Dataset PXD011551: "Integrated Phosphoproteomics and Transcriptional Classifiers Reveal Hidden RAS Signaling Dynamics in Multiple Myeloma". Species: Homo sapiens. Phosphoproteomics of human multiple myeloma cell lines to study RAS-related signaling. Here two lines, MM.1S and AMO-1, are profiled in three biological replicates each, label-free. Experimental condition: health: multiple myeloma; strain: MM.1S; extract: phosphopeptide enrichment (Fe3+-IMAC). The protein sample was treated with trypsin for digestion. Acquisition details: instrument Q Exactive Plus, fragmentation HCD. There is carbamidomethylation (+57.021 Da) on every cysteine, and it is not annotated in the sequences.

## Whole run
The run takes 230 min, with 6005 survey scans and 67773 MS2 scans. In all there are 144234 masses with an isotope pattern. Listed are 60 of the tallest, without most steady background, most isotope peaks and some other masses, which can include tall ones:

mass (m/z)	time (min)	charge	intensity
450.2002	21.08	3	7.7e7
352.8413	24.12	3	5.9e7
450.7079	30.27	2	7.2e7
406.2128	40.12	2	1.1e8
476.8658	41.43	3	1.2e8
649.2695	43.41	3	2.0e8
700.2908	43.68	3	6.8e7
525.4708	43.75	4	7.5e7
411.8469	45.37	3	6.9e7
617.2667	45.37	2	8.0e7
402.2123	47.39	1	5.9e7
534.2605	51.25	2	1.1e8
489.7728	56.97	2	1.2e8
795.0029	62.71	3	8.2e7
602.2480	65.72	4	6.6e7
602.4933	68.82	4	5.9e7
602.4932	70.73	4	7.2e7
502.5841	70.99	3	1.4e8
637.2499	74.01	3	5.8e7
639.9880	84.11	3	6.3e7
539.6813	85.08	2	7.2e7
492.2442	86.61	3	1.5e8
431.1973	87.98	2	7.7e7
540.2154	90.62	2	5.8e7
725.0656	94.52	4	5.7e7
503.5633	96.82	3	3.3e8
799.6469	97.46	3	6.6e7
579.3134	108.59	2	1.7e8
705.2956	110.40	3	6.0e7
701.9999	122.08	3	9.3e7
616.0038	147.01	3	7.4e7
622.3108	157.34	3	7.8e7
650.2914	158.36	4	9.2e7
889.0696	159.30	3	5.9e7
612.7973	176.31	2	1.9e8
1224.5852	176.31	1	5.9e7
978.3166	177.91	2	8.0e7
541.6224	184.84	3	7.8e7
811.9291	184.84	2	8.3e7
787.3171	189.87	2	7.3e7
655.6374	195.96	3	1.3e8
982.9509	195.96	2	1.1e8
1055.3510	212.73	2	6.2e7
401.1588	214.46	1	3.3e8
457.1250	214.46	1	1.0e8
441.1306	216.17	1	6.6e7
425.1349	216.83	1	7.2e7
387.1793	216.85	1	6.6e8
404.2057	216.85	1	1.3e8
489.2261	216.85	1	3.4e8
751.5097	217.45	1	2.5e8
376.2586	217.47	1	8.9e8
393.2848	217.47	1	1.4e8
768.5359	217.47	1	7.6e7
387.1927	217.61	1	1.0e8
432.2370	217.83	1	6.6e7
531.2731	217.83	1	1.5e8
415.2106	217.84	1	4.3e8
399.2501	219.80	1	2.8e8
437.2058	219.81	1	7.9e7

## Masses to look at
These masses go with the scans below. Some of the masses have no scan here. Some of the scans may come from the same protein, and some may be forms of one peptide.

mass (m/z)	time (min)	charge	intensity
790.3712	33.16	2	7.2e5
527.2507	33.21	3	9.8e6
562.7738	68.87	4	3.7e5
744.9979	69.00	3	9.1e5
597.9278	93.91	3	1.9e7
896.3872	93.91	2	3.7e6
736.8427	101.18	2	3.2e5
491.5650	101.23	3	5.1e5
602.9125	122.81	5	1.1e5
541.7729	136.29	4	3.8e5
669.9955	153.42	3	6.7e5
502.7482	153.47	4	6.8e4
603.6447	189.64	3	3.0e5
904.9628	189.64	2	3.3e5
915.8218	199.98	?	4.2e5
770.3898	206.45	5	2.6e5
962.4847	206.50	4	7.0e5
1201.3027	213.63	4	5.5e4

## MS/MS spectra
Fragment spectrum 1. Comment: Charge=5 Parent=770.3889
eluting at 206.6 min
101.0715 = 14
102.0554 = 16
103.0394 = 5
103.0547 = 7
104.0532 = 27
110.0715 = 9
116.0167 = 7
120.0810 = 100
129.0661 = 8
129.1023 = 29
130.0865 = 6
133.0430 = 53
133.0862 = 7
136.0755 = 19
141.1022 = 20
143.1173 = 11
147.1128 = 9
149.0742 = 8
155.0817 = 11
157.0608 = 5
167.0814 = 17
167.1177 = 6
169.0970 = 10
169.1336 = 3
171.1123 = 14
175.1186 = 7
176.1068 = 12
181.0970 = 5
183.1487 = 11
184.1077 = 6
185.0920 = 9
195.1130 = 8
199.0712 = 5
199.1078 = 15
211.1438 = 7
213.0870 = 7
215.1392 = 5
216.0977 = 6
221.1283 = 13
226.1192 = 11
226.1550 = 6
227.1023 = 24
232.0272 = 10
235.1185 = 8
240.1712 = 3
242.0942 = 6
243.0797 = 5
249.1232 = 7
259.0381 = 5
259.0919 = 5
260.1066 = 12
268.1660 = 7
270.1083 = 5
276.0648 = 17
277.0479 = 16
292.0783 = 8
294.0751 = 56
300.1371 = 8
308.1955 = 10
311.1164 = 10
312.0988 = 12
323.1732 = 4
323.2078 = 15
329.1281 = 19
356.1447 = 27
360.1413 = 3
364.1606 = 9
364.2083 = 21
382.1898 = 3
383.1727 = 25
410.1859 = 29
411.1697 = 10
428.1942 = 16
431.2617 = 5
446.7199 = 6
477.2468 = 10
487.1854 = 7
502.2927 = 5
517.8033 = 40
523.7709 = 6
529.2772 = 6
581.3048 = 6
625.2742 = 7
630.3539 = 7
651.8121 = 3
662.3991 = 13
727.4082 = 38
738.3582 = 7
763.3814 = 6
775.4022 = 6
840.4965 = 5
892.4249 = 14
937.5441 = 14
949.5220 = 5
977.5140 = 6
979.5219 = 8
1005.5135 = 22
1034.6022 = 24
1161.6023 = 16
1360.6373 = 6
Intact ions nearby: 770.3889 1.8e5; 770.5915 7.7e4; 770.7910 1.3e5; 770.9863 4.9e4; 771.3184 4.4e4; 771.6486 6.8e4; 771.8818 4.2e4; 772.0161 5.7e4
Shortlist:
1) FTSSQTQS[Phospho]PTPPKPPSPSFELGLSSFPPLPGAAGNLK with an M+1 precursor, 0.35
2) FTSS[Phospho]QTQSPTPPKPPSPSFELGLSSFPPLPGAAGNLK with an M+1 precursor, 0.15
3) FTS[Phospho]SQTQSPTPPKPPSPSFELGLSSFPPLPGAAGNLK with an M+1 precursor, 0.10
4) FTSSQTQSPT[Phospho]PPKPPSPSFELGLSSFPPLPGAAGNLK with an M+1 precursor, 0.10
From: La-related protein 4B (LARP4B, Q92615), if the peptide is right
Peak labels, assuming the first: imm(Q) = 101.0715 | imm(E) = 102.0554 | imm(F) = 120.0810 | y1-H2O+ = 129.1023 | y1-NH3+ = 130.0865 | y1+ = 147.1128 | a2+ = 221.1283 | internal-PGA = 226.1192 | b2+ = 249.1232 | internal-LPG = 268.1660 | internal-PPL = 308.1955 | internal-PPK = 323.2078 | y8++ = 364.2083 | y4+ = 431.2617 | y5+ = 502.2927 | y11++ = 517.8033 | y7+ = 630.3539 | y8+ = 727.4082 | y9+ = 840.4965 | y10+ = 937.5441 | y11+ = 1034.6022

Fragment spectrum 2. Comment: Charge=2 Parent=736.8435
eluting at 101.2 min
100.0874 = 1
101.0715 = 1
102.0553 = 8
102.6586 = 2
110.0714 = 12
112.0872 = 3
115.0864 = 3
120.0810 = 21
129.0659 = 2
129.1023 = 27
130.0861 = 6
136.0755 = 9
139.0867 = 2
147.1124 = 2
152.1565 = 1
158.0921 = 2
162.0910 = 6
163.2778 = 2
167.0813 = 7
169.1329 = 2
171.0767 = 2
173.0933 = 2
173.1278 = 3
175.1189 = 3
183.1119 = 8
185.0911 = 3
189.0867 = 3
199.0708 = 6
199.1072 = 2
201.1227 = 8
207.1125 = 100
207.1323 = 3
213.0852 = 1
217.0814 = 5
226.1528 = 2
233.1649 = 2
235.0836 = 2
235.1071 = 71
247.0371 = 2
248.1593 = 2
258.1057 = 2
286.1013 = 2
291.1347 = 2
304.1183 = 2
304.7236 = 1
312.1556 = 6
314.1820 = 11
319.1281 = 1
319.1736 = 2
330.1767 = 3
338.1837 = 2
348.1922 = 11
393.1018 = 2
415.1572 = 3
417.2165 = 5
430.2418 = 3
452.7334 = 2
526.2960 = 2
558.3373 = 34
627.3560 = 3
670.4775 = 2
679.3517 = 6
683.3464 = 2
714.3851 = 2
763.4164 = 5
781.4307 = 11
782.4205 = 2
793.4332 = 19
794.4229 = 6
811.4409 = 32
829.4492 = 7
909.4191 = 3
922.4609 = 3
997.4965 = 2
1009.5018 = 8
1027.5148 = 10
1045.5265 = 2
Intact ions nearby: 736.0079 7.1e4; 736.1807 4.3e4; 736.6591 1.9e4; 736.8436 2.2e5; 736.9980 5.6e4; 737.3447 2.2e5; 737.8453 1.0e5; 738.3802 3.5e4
Shortlist:
1) SFLSEPSS[Phospho]PGRTK, 0.95
From: Protein virilizer homolog (VIRMA, Q69YN4)
Peak labels: imm(E) = 102.0553 | imm(R-NH3) = 112.0872 | imm(F) = 120.0810 | y1-H2O+ = 129.1023 | y1-NH3+ = 130.0861 | y1+ = 147.1124 | internal-PS-H2O = 167.0813 | internal-LS-CO = 173.1278 | internal-LS-H2O = 183.1119 | internal-PS = 185.0911 | internal-SE-CO = 189.0867 | internal-SE-H2O = 199.0708 | internal-LS = 201.1227 | a2+ = 207.1125 | internal-SE = 217.0814 | b2+ = 235.1071 | y2+ = 248.1593 | y6-H3PO4++ = 314.1820 | b3-H2O+ = 330.1767 | b3+ = 348.1922 | b4-H2O+ = 417.2165 | y5+ = 558.3373 | y6-H3PO4+ = 627.3560 | y7-H3PO4+ = 714.3851 | y8-H3PO4+ = 811.4409 | y8+ = 909.4191 | y10-H3PO4+ = 1027.5148

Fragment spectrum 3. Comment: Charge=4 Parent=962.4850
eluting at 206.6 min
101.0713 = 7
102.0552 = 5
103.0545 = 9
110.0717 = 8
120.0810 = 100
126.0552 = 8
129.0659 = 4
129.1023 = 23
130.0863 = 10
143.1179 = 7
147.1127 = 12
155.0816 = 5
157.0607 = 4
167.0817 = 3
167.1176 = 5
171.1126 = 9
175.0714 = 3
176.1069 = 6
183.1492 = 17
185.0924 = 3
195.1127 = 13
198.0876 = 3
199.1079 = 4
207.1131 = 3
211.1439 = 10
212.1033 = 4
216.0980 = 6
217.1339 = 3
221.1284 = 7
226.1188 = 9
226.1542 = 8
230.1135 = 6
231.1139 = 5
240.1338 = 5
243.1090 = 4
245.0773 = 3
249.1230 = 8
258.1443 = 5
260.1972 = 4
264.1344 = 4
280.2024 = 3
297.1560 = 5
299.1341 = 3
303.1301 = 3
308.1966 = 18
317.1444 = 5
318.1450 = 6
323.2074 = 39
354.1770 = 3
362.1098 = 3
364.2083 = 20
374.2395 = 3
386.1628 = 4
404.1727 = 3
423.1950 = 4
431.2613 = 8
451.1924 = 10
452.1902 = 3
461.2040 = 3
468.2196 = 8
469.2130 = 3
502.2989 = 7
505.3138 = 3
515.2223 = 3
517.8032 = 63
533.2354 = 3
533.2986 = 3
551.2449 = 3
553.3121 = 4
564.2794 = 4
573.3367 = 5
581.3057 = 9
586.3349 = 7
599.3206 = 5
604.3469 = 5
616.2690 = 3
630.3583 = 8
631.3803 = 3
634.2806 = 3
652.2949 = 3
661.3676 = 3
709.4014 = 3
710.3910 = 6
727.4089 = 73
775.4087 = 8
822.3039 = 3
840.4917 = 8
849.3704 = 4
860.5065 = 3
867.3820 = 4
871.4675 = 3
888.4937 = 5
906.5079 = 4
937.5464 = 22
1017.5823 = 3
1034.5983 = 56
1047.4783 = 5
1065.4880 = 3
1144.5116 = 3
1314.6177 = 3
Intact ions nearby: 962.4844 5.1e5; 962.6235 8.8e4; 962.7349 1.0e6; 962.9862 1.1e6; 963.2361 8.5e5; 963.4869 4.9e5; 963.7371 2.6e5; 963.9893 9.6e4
Shortlist:
1) FTSSQTQSPTPPKPPS[Phospho]PSFELGLSSFPPLPGAAGNLK, 0.50
2) FTSSQTQSPTPPKPPSPSFELGLS[Phospho]SFPPLPGAAGNLK, 0.20
3) FTSSQTQSPTPPKPPSPS[Phospho]FELGLSSFPPLPGAAGNLK, 0.10
4) FTSSQTQSPTPPKPPSPSFELGLSS[Phospho]FPPLPGAAGNLK, 0.05
From: La-related protein 4B (LARP4B, Q92615), if the peptide is right
Peak labels, assuming the first: imm(Q) = 101.0713 | imm(E) = 102.0552 | imm(F) = 120.0810 | internal-GA = 129.0659 | y1-H2O+ = 129.1023 | y1-NH3+ = 130.0863 | internal-LG-CO = 143.1179 | y1+ = 147.1127 | internal-PG = 155.0816 | internal-SS-H2O = 157.0607 | internal-SP-H2O = 167.0817 | internal-PP-CO = 167.1176 | internal-LG = 171.1126 | internal-SS = 175.0714 | internal-PL-CO = 183.1492 | internal-SP = 185.0924 | internal-PP = 195.1127 | internal-SQ-H2O = 198.0876 | internal-PT = 199.1079 | internal-PL = 211.1439 | internal-QT-H2O = 212.1033 | internal-SQ = 216.0980 | a2+ = 221.1284 | internal-PGA = 226.1188 | internal-PK = 226.1542 | internal-QT = 230.1135 | b2-H2O+ = 231.1139 | internal-GLS-H2O = 240.1338 | internal-AGN = 243.1090 | b2+ = 249.1230 | internal-GLS = 258.1443 | y2+ = 260.1972 | internal-PGAA = 297.1560 | internal-SQT-H2O = 299.1341 | internal-SSQ = 303.1301 | internal-PPL = 308.1966 | internal-SQT = 317.1444 | b3-H2O+ = 318.1450 | internal-PPK = 323.2074 | internal-PGAAG = 354.1770 | internal-PPS[Phospho] = 362.1098 | y8++ = 364.2083 | y3+ = 374.2395 | y4+ = 431.2613 | internal-PSFE = 461.2040 | internal-PGAAGN = 468.2196 | y5+ = 502.2989 | y11++ = 517.8032 | b5-H2O+ = 533.2354 | b5+ = 551.2449 | y6+ = 573.3367 | y7+ = 630.3583 | b6-H2O+ = 634.2806 | b6+ = 652.2949 | y8+ = 727.4089 | y9+ = 840.4917 | b8-H2O+ = 849.3704 | b8+ = 867.3820 | y10+ = 937.5464 | y11+ = 1034.5983 | b10-H2O+ = 1047.4783 | b10+ = 1065.4880

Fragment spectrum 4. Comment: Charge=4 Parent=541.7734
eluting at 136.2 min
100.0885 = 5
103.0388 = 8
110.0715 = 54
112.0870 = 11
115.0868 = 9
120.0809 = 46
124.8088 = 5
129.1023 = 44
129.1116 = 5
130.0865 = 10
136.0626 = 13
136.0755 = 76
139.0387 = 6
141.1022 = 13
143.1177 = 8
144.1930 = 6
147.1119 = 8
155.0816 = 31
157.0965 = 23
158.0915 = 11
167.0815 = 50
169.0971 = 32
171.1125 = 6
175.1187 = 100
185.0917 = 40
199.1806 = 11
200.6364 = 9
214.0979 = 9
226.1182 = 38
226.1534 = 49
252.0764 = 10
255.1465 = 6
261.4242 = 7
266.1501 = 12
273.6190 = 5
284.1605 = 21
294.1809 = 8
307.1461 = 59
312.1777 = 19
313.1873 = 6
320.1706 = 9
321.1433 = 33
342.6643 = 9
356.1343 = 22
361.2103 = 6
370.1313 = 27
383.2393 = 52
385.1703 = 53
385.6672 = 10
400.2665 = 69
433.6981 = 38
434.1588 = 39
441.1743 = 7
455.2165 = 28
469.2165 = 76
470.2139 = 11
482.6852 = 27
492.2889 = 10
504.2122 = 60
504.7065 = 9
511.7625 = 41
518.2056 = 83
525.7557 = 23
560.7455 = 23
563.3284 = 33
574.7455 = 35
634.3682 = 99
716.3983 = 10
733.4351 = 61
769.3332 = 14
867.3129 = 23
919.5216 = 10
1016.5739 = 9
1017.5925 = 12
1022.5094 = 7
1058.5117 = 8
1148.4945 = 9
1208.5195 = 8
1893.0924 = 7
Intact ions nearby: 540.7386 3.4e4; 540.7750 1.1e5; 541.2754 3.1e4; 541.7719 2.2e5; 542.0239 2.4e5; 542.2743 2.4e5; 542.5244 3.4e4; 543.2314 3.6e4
Shortlist:
1) RYS[Phospho]DHAGPAIPSVVAYPKR, 0.99
From: MAP/microtubule affinity-regulating kinase 3 (MARK3, P27448)
Peak labels: imm(H) = 110.0715 | imm(R-NH3) = 112.0870 | a1+ = 129.1116 | imm(Y) = 136.0755 | internal-PA-CO = 141.1022 | internal-VA-CO = 143.1177 | internal-GP = 155.0816 | internal-PS-CO = 157.0965 | y1-NH3+ = 158.0915 | internal-PS-H2O = 167.0815 | internal-PA = 169.0971 | internal-VA = 171.1125 | y1+ = 175.1187 | internal-PS = 185.0917 | y3++ = 200.6364 | internal-AGP = 226.1182 | internal-PK = 226.1534 | internal-PSV-H2O = 266.1501 | internal-PSV = 284.1605 | b2+ = 320.1706 | b5-H3PO4++ = 321.1433 | b5++ = 370.1313 | y3-NH3+ = 383.2393 | b7-H3PO4++ = 385.1703 | y3+ = 400.2665 | b8-H3PO4++ = 433.6981 | b7++ = 434.1588 | b9-H3PO4++ = 469.2165 | b8++ = 482.6852 | b4-H3PO4+ = 504.2122 | b9++ = 518.2056 | b10-H3PO4++ = 525.7557 | y4+ = 563.3284 | b10++ = 574.7455 | y5+ = 634.3682 | y6-NH3+ = 716.3983 | y6+ = 733.4351 | b7-H3PO4+ = 769.3332 | b7+ = 867.3129 | y9+ = 1016.5739 | b10+ = 1148.4945

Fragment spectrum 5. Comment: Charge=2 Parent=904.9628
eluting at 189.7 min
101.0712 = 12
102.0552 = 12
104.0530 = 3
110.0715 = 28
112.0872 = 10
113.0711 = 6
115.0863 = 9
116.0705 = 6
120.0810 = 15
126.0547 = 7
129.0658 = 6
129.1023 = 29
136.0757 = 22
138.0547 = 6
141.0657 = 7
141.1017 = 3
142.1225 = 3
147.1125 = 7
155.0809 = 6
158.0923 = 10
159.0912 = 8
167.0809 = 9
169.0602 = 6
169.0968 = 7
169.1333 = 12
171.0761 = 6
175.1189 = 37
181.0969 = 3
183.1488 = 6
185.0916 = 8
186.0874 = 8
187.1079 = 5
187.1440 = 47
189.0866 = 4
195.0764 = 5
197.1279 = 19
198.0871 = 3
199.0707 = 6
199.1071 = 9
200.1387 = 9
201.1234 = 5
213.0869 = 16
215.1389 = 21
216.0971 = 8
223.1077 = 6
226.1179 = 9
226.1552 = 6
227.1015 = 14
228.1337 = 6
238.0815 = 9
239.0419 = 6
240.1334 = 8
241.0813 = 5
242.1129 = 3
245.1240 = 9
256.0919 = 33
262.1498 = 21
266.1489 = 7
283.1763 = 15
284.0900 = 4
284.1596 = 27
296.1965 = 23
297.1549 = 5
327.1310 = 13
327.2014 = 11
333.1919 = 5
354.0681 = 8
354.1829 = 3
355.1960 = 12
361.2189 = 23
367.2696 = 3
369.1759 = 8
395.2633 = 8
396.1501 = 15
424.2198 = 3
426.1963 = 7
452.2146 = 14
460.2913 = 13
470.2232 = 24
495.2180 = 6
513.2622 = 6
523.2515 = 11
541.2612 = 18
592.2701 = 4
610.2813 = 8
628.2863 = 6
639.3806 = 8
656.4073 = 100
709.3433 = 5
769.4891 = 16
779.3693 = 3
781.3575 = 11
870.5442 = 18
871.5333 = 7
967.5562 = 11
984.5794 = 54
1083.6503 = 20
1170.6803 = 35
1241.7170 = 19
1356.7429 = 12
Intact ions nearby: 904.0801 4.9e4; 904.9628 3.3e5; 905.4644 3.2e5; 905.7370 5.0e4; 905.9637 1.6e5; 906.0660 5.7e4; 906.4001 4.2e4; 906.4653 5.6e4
Shortlist:
1) TLS[Phospho]ADASVNTLPVVVSR, 0.98
From: La-related protein 4B (LARP4B, Q92615)
Peak labels: imm(R-NH3) = 112.0872 | y1-NH3+ = 158.0923 | internal-SV-H2O = 169.0968 | y1+ = 175.1189 | internal-SV = 187.1079 | a2+ = 187.1440 | b2-H2O+ = 197.1279 | internal-NT-H2O = 198.0871 | b2+ = 215.1389 | internal-NT = 216.0971 | internal-S[Phospho]A = 239.0419 | y2-NH3+ = 245.1240 | y2+ = 262.1498 | b3-H3PO4+ = 284.1596 | internal-PVV = 296.1965 | internal-S[Phospho]AD = 354.0681 | b4-H3PO4+ = 355.1960 | y3+ = 361.2189 | internal-PVVV = 395.2633 | y4+ = 460.2913 | b5-H3PO4+ = 470.2232 | b6-H3PO4+ = 541.2612 | b7-H3PO4+ = 628.2863 | y6-NH3+ = 639.3806 | y6+ = 656.4073 | y7+ = 769.4891 | y8+ = 870.5442 | y9-NH3+ = 967.5562 | y9+ = 984.5794 | y10+ = 1083.6503 | y11+ = 1170.6803 | y12+ = 1241.7170 | y13+ = 1356.7429

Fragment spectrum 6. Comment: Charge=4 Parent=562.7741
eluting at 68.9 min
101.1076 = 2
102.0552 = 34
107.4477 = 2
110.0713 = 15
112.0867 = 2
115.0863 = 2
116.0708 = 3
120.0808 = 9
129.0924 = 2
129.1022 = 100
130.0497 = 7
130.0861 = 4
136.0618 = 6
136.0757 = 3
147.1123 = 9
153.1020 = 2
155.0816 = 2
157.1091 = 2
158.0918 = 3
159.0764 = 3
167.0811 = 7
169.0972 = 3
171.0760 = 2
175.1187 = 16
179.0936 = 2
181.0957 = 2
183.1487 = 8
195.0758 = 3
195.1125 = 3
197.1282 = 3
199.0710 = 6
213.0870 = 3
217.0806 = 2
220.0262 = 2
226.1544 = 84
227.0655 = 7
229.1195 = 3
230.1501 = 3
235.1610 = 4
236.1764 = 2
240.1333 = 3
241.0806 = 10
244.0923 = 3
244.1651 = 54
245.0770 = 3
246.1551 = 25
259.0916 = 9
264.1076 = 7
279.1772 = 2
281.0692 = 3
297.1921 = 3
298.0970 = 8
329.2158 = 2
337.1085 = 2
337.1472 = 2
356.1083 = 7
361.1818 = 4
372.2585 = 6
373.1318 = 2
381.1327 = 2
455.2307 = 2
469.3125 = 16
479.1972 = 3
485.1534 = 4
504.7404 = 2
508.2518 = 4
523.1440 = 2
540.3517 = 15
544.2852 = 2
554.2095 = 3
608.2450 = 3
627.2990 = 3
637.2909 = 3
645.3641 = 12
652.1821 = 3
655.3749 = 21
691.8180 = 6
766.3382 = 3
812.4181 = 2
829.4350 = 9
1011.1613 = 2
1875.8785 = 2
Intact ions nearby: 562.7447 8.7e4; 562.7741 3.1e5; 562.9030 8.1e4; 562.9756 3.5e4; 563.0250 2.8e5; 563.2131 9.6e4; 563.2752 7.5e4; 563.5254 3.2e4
Shortlist:
1) KVTKNEEPS[Phospho]EEEIDAPKPK, 0.99
From: Nucleolar RNA helicase 2 (DDX21, Q9NR30)
Peak labels: a1+ = 101.1076 | imm(E) = 102.0552 | y1-H2O+ = 129.1022 | y1-NH3+ = 130.0861 | y1+ = 147.1123 | y4+++ = 157.1091 | y2-H2O+ = 226.1544 | y4++ = 235.1610 | y2+ = 244.1651 | internal-APK = 297.1921 | b3+ = 329.2158 | y3+ = 372.2585 | internal-NEE = 373.1318 | b8-NH3++ = 455.2307 | y4+ = 469.3125 | internal-EEPS[Phospho] = 523.1440 | y5+ = 540.3517 | b11-H3PO4++ = 627.2990 | internal-PS[Phospho]EEE = 652.1821 | y6+ = 655.3749 | b12-H3PO4++ = 691.8180 | y13-NH3++ = 766.3382 | b7-NH3+ = 812.4181 | b7+ = 829.4350

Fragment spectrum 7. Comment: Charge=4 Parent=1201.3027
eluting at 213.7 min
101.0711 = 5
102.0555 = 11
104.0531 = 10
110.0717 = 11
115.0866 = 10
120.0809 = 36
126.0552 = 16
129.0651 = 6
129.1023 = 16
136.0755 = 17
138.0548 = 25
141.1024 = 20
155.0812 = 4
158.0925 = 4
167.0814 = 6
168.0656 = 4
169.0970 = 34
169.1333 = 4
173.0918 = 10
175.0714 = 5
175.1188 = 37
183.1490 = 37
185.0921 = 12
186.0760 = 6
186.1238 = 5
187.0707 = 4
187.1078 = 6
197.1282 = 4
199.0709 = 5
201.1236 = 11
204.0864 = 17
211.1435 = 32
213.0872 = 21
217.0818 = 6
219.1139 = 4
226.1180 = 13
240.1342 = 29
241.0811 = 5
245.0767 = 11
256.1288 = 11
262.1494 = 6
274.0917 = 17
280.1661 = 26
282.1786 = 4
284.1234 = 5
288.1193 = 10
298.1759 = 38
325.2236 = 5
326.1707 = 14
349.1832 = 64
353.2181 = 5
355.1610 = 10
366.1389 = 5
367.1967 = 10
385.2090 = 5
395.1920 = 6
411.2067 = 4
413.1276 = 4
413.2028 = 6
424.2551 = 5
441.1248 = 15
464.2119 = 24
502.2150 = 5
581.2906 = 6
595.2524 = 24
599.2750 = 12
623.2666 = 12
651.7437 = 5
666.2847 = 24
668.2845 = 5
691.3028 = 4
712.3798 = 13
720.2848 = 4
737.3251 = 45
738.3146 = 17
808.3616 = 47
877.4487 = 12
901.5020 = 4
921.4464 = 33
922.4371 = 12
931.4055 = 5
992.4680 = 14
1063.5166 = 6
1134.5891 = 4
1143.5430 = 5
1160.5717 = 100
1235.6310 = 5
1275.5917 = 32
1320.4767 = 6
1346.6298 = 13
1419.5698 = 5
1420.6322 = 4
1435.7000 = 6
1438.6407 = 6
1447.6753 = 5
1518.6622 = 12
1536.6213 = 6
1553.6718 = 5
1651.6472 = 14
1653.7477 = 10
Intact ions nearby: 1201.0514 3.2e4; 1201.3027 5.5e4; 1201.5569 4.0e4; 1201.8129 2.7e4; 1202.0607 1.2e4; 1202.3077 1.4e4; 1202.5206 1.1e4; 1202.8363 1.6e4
Shortlist: unidentified

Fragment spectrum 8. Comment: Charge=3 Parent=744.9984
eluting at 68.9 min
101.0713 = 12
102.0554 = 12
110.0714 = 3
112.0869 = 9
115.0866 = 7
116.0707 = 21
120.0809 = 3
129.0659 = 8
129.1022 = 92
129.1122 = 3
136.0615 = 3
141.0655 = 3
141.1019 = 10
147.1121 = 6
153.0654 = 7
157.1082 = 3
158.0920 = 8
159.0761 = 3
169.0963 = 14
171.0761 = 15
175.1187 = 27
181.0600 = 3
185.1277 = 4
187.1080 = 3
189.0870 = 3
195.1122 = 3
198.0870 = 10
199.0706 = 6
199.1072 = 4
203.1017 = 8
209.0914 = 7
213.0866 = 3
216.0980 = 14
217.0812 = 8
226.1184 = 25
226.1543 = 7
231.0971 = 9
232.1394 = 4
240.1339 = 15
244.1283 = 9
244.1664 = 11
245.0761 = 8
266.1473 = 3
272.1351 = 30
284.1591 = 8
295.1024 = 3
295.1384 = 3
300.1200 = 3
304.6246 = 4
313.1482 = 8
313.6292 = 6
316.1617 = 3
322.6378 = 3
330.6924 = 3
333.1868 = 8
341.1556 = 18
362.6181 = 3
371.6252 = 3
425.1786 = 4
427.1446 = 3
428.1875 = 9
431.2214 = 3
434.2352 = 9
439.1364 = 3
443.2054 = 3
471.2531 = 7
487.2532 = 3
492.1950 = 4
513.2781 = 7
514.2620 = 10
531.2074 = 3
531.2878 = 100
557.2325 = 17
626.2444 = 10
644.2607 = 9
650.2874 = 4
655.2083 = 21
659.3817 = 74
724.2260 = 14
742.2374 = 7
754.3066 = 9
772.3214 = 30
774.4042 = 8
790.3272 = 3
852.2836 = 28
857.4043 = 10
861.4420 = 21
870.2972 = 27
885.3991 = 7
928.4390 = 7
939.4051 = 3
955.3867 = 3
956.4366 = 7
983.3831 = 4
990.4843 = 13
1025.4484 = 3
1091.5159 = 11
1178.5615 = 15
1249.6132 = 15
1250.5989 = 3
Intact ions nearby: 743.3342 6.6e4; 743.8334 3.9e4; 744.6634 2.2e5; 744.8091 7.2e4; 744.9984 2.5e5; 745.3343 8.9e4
Shortlist: no confident match

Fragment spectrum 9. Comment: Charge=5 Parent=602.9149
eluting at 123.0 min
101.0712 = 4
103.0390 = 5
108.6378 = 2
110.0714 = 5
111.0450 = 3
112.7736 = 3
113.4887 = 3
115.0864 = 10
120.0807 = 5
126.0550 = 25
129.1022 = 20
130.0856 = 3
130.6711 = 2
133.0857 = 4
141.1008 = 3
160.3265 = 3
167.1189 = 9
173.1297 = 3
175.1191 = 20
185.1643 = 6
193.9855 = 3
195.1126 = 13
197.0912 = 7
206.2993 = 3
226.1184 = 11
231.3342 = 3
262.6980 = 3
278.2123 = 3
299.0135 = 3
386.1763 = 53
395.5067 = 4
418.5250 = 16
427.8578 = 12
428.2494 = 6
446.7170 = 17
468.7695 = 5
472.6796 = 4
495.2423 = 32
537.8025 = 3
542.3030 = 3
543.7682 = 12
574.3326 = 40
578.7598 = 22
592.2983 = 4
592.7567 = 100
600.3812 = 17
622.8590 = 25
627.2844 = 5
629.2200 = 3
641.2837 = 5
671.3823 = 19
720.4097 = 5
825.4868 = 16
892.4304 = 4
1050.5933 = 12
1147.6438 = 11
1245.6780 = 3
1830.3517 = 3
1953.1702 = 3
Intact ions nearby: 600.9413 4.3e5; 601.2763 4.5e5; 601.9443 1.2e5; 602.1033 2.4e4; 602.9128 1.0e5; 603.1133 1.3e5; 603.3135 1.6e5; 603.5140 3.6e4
Shortlist:
1) VISHDRDS[Phospho]PPPPPPPPPPPQPQPSLKR, 0.75
2) VIS[Phospho]HDRDSPPPPPPPPPPPQPQPSLKR, 0.15
From: Protein virilizer homolog (VIRMA, Q69YN4)
Peak labels, assuming the first: imm(Q) = 101.0712 | imm(H) = 110.0714 | internal-PP-CO = 167.1189 | y1+ = 175.1191 | a2+ = 185.1643 | internal-PP = 195.1126 | internal-PQ = 226.1184 | b10+++ = 395.5067 | b11+++ = 427.8578 | b8-H3PO4++ = 446.7170 | y8-NH3++ = 468.7695 | b9-H3PO4++ = 495.2423 | b10-H3PO4++ = 543.7682 | y10++ = 574.3326 | b11-H3PO4++ = 592.2983 | b10++ = 592.7567 | y5+ = 600.3812 | y11++ = 622.8590 | b11++ = 641.2837 | y12++ = 671.3823 | y7+ = 825.4868 | b8-H3PO4+ = 892.4304 | y9+ = 1050.5933 | y10+ = 1147.6438

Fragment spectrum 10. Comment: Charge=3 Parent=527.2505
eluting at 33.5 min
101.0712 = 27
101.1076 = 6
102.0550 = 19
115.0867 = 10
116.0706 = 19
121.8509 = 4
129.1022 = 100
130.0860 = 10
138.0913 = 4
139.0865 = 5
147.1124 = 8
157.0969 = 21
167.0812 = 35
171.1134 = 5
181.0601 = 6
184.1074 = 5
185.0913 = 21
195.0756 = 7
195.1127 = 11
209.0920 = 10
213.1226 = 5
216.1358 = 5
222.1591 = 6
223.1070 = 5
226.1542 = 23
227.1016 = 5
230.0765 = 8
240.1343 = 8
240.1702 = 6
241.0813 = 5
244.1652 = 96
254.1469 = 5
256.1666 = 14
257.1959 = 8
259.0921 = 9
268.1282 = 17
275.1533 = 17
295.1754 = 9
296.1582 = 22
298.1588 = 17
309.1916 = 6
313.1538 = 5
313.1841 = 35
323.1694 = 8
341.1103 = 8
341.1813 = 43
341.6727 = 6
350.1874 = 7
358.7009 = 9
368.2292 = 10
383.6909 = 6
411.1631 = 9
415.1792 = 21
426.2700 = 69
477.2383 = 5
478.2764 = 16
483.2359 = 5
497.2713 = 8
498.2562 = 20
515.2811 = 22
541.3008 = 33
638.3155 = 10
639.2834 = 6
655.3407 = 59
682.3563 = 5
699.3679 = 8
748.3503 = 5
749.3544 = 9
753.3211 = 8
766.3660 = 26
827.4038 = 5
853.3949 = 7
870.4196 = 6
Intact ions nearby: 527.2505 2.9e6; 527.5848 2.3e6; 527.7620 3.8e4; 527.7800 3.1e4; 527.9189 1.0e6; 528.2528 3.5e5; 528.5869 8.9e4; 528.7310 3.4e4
Shortlist:
1) KKEEPSQNDIS[Phospho]PK, 0.99
From: Nucleolar RNA helicase 2 (DDX21, Q9NR30)
Peak labels: imm(Q) = 101.0712 | a1+ = 101.1076 | imm(E) = 102.0550 | b2++ = 129.1022 | y1-NH3+ = 130.0860 | y1+ = 147.1124 | y3-H3PO4++ = 157.0969 | internal-PS-H2O = 167.0812 | internal-PS = 185.0913 | internal-EP-H2O = 209.0920 | y2-H2O+ = 226.1542 | internal-EP = 227.1016 | internal-ND = 230.0765 | b2-NH3+ = 240.1702 | internal-EE-H2O = 241.0813 | y2+ = 244.1652 | b2+ = 257.1959 | internal-EE = 259.0921 | b5-NH3++ = 298.1588 | y3-H3PO4+ = 313.1841 | b6-H2O++ = 341.1813 | b6-NH3++ = 341.6727 | b6++ = 350.1874 | b3-H2O+ = 368.2292 | y3+ = 411.1631 | y4-H3PO4+ = 426.2700 | b4-H2O+ = 497.2713 | b4-NH3+ = 498.2562 | b4+ = 515.2811 | y5-H3PO4+ = 541.3008 | y6-H3PO4+ = 655.3407 | b6+ = 699.3679 | y6+ = 753.3211

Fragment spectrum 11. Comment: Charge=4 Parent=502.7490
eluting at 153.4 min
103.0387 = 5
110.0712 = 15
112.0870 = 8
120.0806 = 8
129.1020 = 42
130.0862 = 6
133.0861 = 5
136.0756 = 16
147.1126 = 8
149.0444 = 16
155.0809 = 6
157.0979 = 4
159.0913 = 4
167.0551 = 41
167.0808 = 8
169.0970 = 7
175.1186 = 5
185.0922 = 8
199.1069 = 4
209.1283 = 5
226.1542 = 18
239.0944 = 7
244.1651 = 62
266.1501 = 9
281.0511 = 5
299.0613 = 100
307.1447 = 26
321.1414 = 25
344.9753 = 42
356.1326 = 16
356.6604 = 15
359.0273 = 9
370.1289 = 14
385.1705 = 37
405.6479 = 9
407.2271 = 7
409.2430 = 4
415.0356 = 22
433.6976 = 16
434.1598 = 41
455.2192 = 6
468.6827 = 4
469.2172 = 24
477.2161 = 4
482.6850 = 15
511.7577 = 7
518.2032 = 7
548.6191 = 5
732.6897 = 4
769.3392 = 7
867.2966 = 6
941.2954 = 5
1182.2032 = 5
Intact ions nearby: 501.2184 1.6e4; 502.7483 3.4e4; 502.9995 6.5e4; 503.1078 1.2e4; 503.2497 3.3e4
Relative to scan 4, the neutral mass is about 156.10 Da lighter. Shared peaks include that scan's b5++, b7++, b8++ and b9++. Moved by the same mass: scan 4's y3+ to 244.1651 (y2+ here), y4+ to 407.2271 (y3+ here).
Shortlist:
1) RYS[Phospho]DHAGPAIPSVVAYPK, 0.90
From: MAP/microtubule affinity-regulating kinase 3 (MARK3, P27448)
Peak labels: imm(H) = 110.0712 | imm(R-NH3) = 112.0870 | y1-H2O+ = 129.1020 | y1-NH3+ = 130.0862 | imm(Y) = 136.0756 | y1+ = 147.1126 | internal-GP = 155.0809 | internal-PS-CO = 157.0979 | internal-PS-H2O = 167.0808 | internal-PA = 169.0970 | internal-PS = 185.0922 | y2-H2O+ = 226.1542 | y2+ = 244.1651 | b5-H3PO4++ = 321.1414 | b6-H3PO4++ = 356.6604 | b5++ = 370.1289 | b7-H3PO4++ = 385.1705 | b6++ = 405.6479 | y3+ = 407.2271 | b8-H3PO4++ = 433.6976 | b7++ = 434.1598 | b9-H3PO4++ = 469.2172 | b8++ = 482.6850 | b9++ = 518.2032 | b7-H3PO4+ = 769.3392

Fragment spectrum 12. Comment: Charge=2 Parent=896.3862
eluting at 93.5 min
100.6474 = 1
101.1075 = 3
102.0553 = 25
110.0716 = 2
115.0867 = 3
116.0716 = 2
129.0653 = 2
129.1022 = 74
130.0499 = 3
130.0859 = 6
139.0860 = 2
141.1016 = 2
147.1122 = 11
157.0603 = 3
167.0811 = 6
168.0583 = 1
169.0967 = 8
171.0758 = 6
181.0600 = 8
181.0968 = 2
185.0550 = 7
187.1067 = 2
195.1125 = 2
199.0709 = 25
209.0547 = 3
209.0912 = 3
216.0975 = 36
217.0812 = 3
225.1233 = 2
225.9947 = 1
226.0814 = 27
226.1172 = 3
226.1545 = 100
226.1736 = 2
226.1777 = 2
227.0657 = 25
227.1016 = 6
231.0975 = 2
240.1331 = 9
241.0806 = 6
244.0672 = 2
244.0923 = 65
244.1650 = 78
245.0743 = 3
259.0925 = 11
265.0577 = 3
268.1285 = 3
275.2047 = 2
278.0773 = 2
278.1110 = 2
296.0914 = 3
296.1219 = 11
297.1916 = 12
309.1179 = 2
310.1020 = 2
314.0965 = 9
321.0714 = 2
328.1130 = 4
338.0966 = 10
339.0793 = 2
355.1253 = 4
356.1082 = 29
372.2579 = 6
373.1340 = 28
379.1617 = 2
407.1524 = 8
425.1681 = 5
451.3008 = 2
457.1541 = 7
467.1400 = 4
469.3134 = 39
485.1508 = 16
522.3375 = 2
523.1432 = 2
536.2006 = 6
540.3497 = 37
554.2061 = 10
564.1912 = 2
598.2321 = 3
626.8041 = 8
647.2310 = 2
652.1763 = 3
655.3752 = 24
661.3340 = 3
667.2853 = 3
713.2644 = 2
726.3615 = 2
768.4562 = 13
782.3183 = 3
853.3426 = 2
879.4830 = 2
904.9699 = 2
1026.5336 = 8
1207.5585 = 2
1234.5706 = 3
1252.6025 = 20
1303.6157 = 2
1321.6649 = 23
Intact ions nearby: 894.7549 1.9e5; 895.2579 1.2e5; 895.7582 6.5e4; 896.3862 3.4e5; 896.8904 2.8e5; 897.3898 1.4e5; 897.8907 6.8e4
Relative to scan 6, this peptide measures about 456.31 Da lighter. Shared peaks include that scan's y1+, y2+, y3+, y4+, y5+ and y6+. Shifted by that mass: that scan's b7+ to 373.1340 (b3+ here).
Shortlist:
1) NEEPS[Phospho]EEEIDAPKPK, 0.99
From: Nucleolar RNA helicase 2 (DDX21, Q9NR30)
Peak labels: imm(K) = 101.1075 | imm(E) = 102.0553 | y1-H2O+ = 129.1022 | y1-NH3+ = 130.0859 | internal-AP-CO = 141.1016 | y1+ = 147.1122 | internal-AP = 169.0967 | internal-EP-H2O = 209.0912 | a2+ = 216.0975 | b2-H2O+ = 226.0814 | y2-H2O+ = 226.1545 | b2-NH3+ = 227.0657 | internal-EP = 227.1016 | internal-EE-CO = 231.0975 | internal-EE-H2O = 241.0806 | b2+ = 244.0923 | y2+ = 244.1650 | internal-EE = 259.0925 | internal-PS[Phospho] = 265.0577 | internal-APK = 297.1916 | b3-H2O+ = 355.1253 | b3-NH3+ = 356.1082 | y3+ = 372.2579 | b3+ = 373.1340 | y4-H2O+ = 451.3008 | y4+ = 469.3134 | internal-EEPS[Phospho] = 523.1432 | y5+ = 540.3497 | y6+ = 655.3752 | y12-H3PO4++ = 661.3340 | y7+ = 768.4562 | y8-H2O+ = 879.4830 | y9+ = 1026.5336 | y12-H3PO4+ = 1321.6649

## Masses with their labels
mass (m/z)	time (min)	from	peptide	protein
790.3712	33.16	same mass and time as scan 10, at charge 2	KKEEPSQNDIS[Phospho]PK	DDX21
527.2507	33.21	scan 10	KKEEPSQNDIS[Phospho]PK	DDX21
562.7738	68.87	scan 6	KVTKNEEPS[Phospho]EEEIDAPKPK	DDX21
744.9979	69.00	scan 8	unknown	-
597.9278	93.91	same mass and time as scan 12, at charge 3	NEEPS[Phospho]EEEIDAPKPK	DDX21
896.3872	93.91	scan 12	NEEPS[Phospho]EEEIDAPKPK	DDX21
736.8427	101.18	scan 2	SFLSEPSS[Phospho]PGRTK	VIRMA
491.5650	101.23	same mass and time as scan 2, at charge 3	SFLSEPSS[Phospho]PGRTK	VIRMA
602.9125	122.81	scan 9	VISHDRDS[Phospho]PPPPPPPPPPPQPQPSLKR (site uncertain)	VIRMA
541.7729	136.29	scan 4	RYS[Phospho]DHAGPAIPSVVAYPKR	MARK3
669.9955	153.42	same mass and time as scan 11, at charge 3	RYS[Phospho]DHAGPAIPSVVAYPK	MARK3
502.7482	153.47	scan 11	RYS[Phospho]DHAGPAIPSVVAYPK	MARK3
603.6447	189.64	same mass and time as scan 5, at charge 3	TLS[Phospho]ADASVNTLPVVVSR	LARP4B
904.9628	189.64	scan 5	TLS[Phospho]ADASVNTLPVVVSR	LARP4B
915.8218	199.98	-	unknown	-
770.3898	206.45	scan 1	FTSSQTQS[Phospho]PTPPKPPSPSFELGLSSFPPLPGAAGNLK with an M+1 precursor (only a guess)	LARP4B, if the peptide is right
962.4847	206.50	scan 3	FTSSQTQSPTPPKPPS[Phospho]PSFELGLSSFPPLPGAAGNLK (only a guess)	LARP4B, if the peptide is right
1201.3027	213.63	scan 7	unknown	-

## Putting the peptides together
- Scans 2 and 9: 2 peptides of Protein virilizer homolog (VIRMA, Q69YN4). These scans cover residues 131-157 and 1572-1584 of its 1812 residues.
- Scans 4 and 11: 2 peptides of MAP/microtubule affinity-regulating kinase 3 (MARK3, P27448). These scans cover residues 417-435 of its 753 residues.
- Scans 6, 10 and 12: 3 peptides of Nucleolar RNA helicase 2 (DDX21, Q9NR30). These scans cover residues 79-91 and 113-131 of its 783 residues.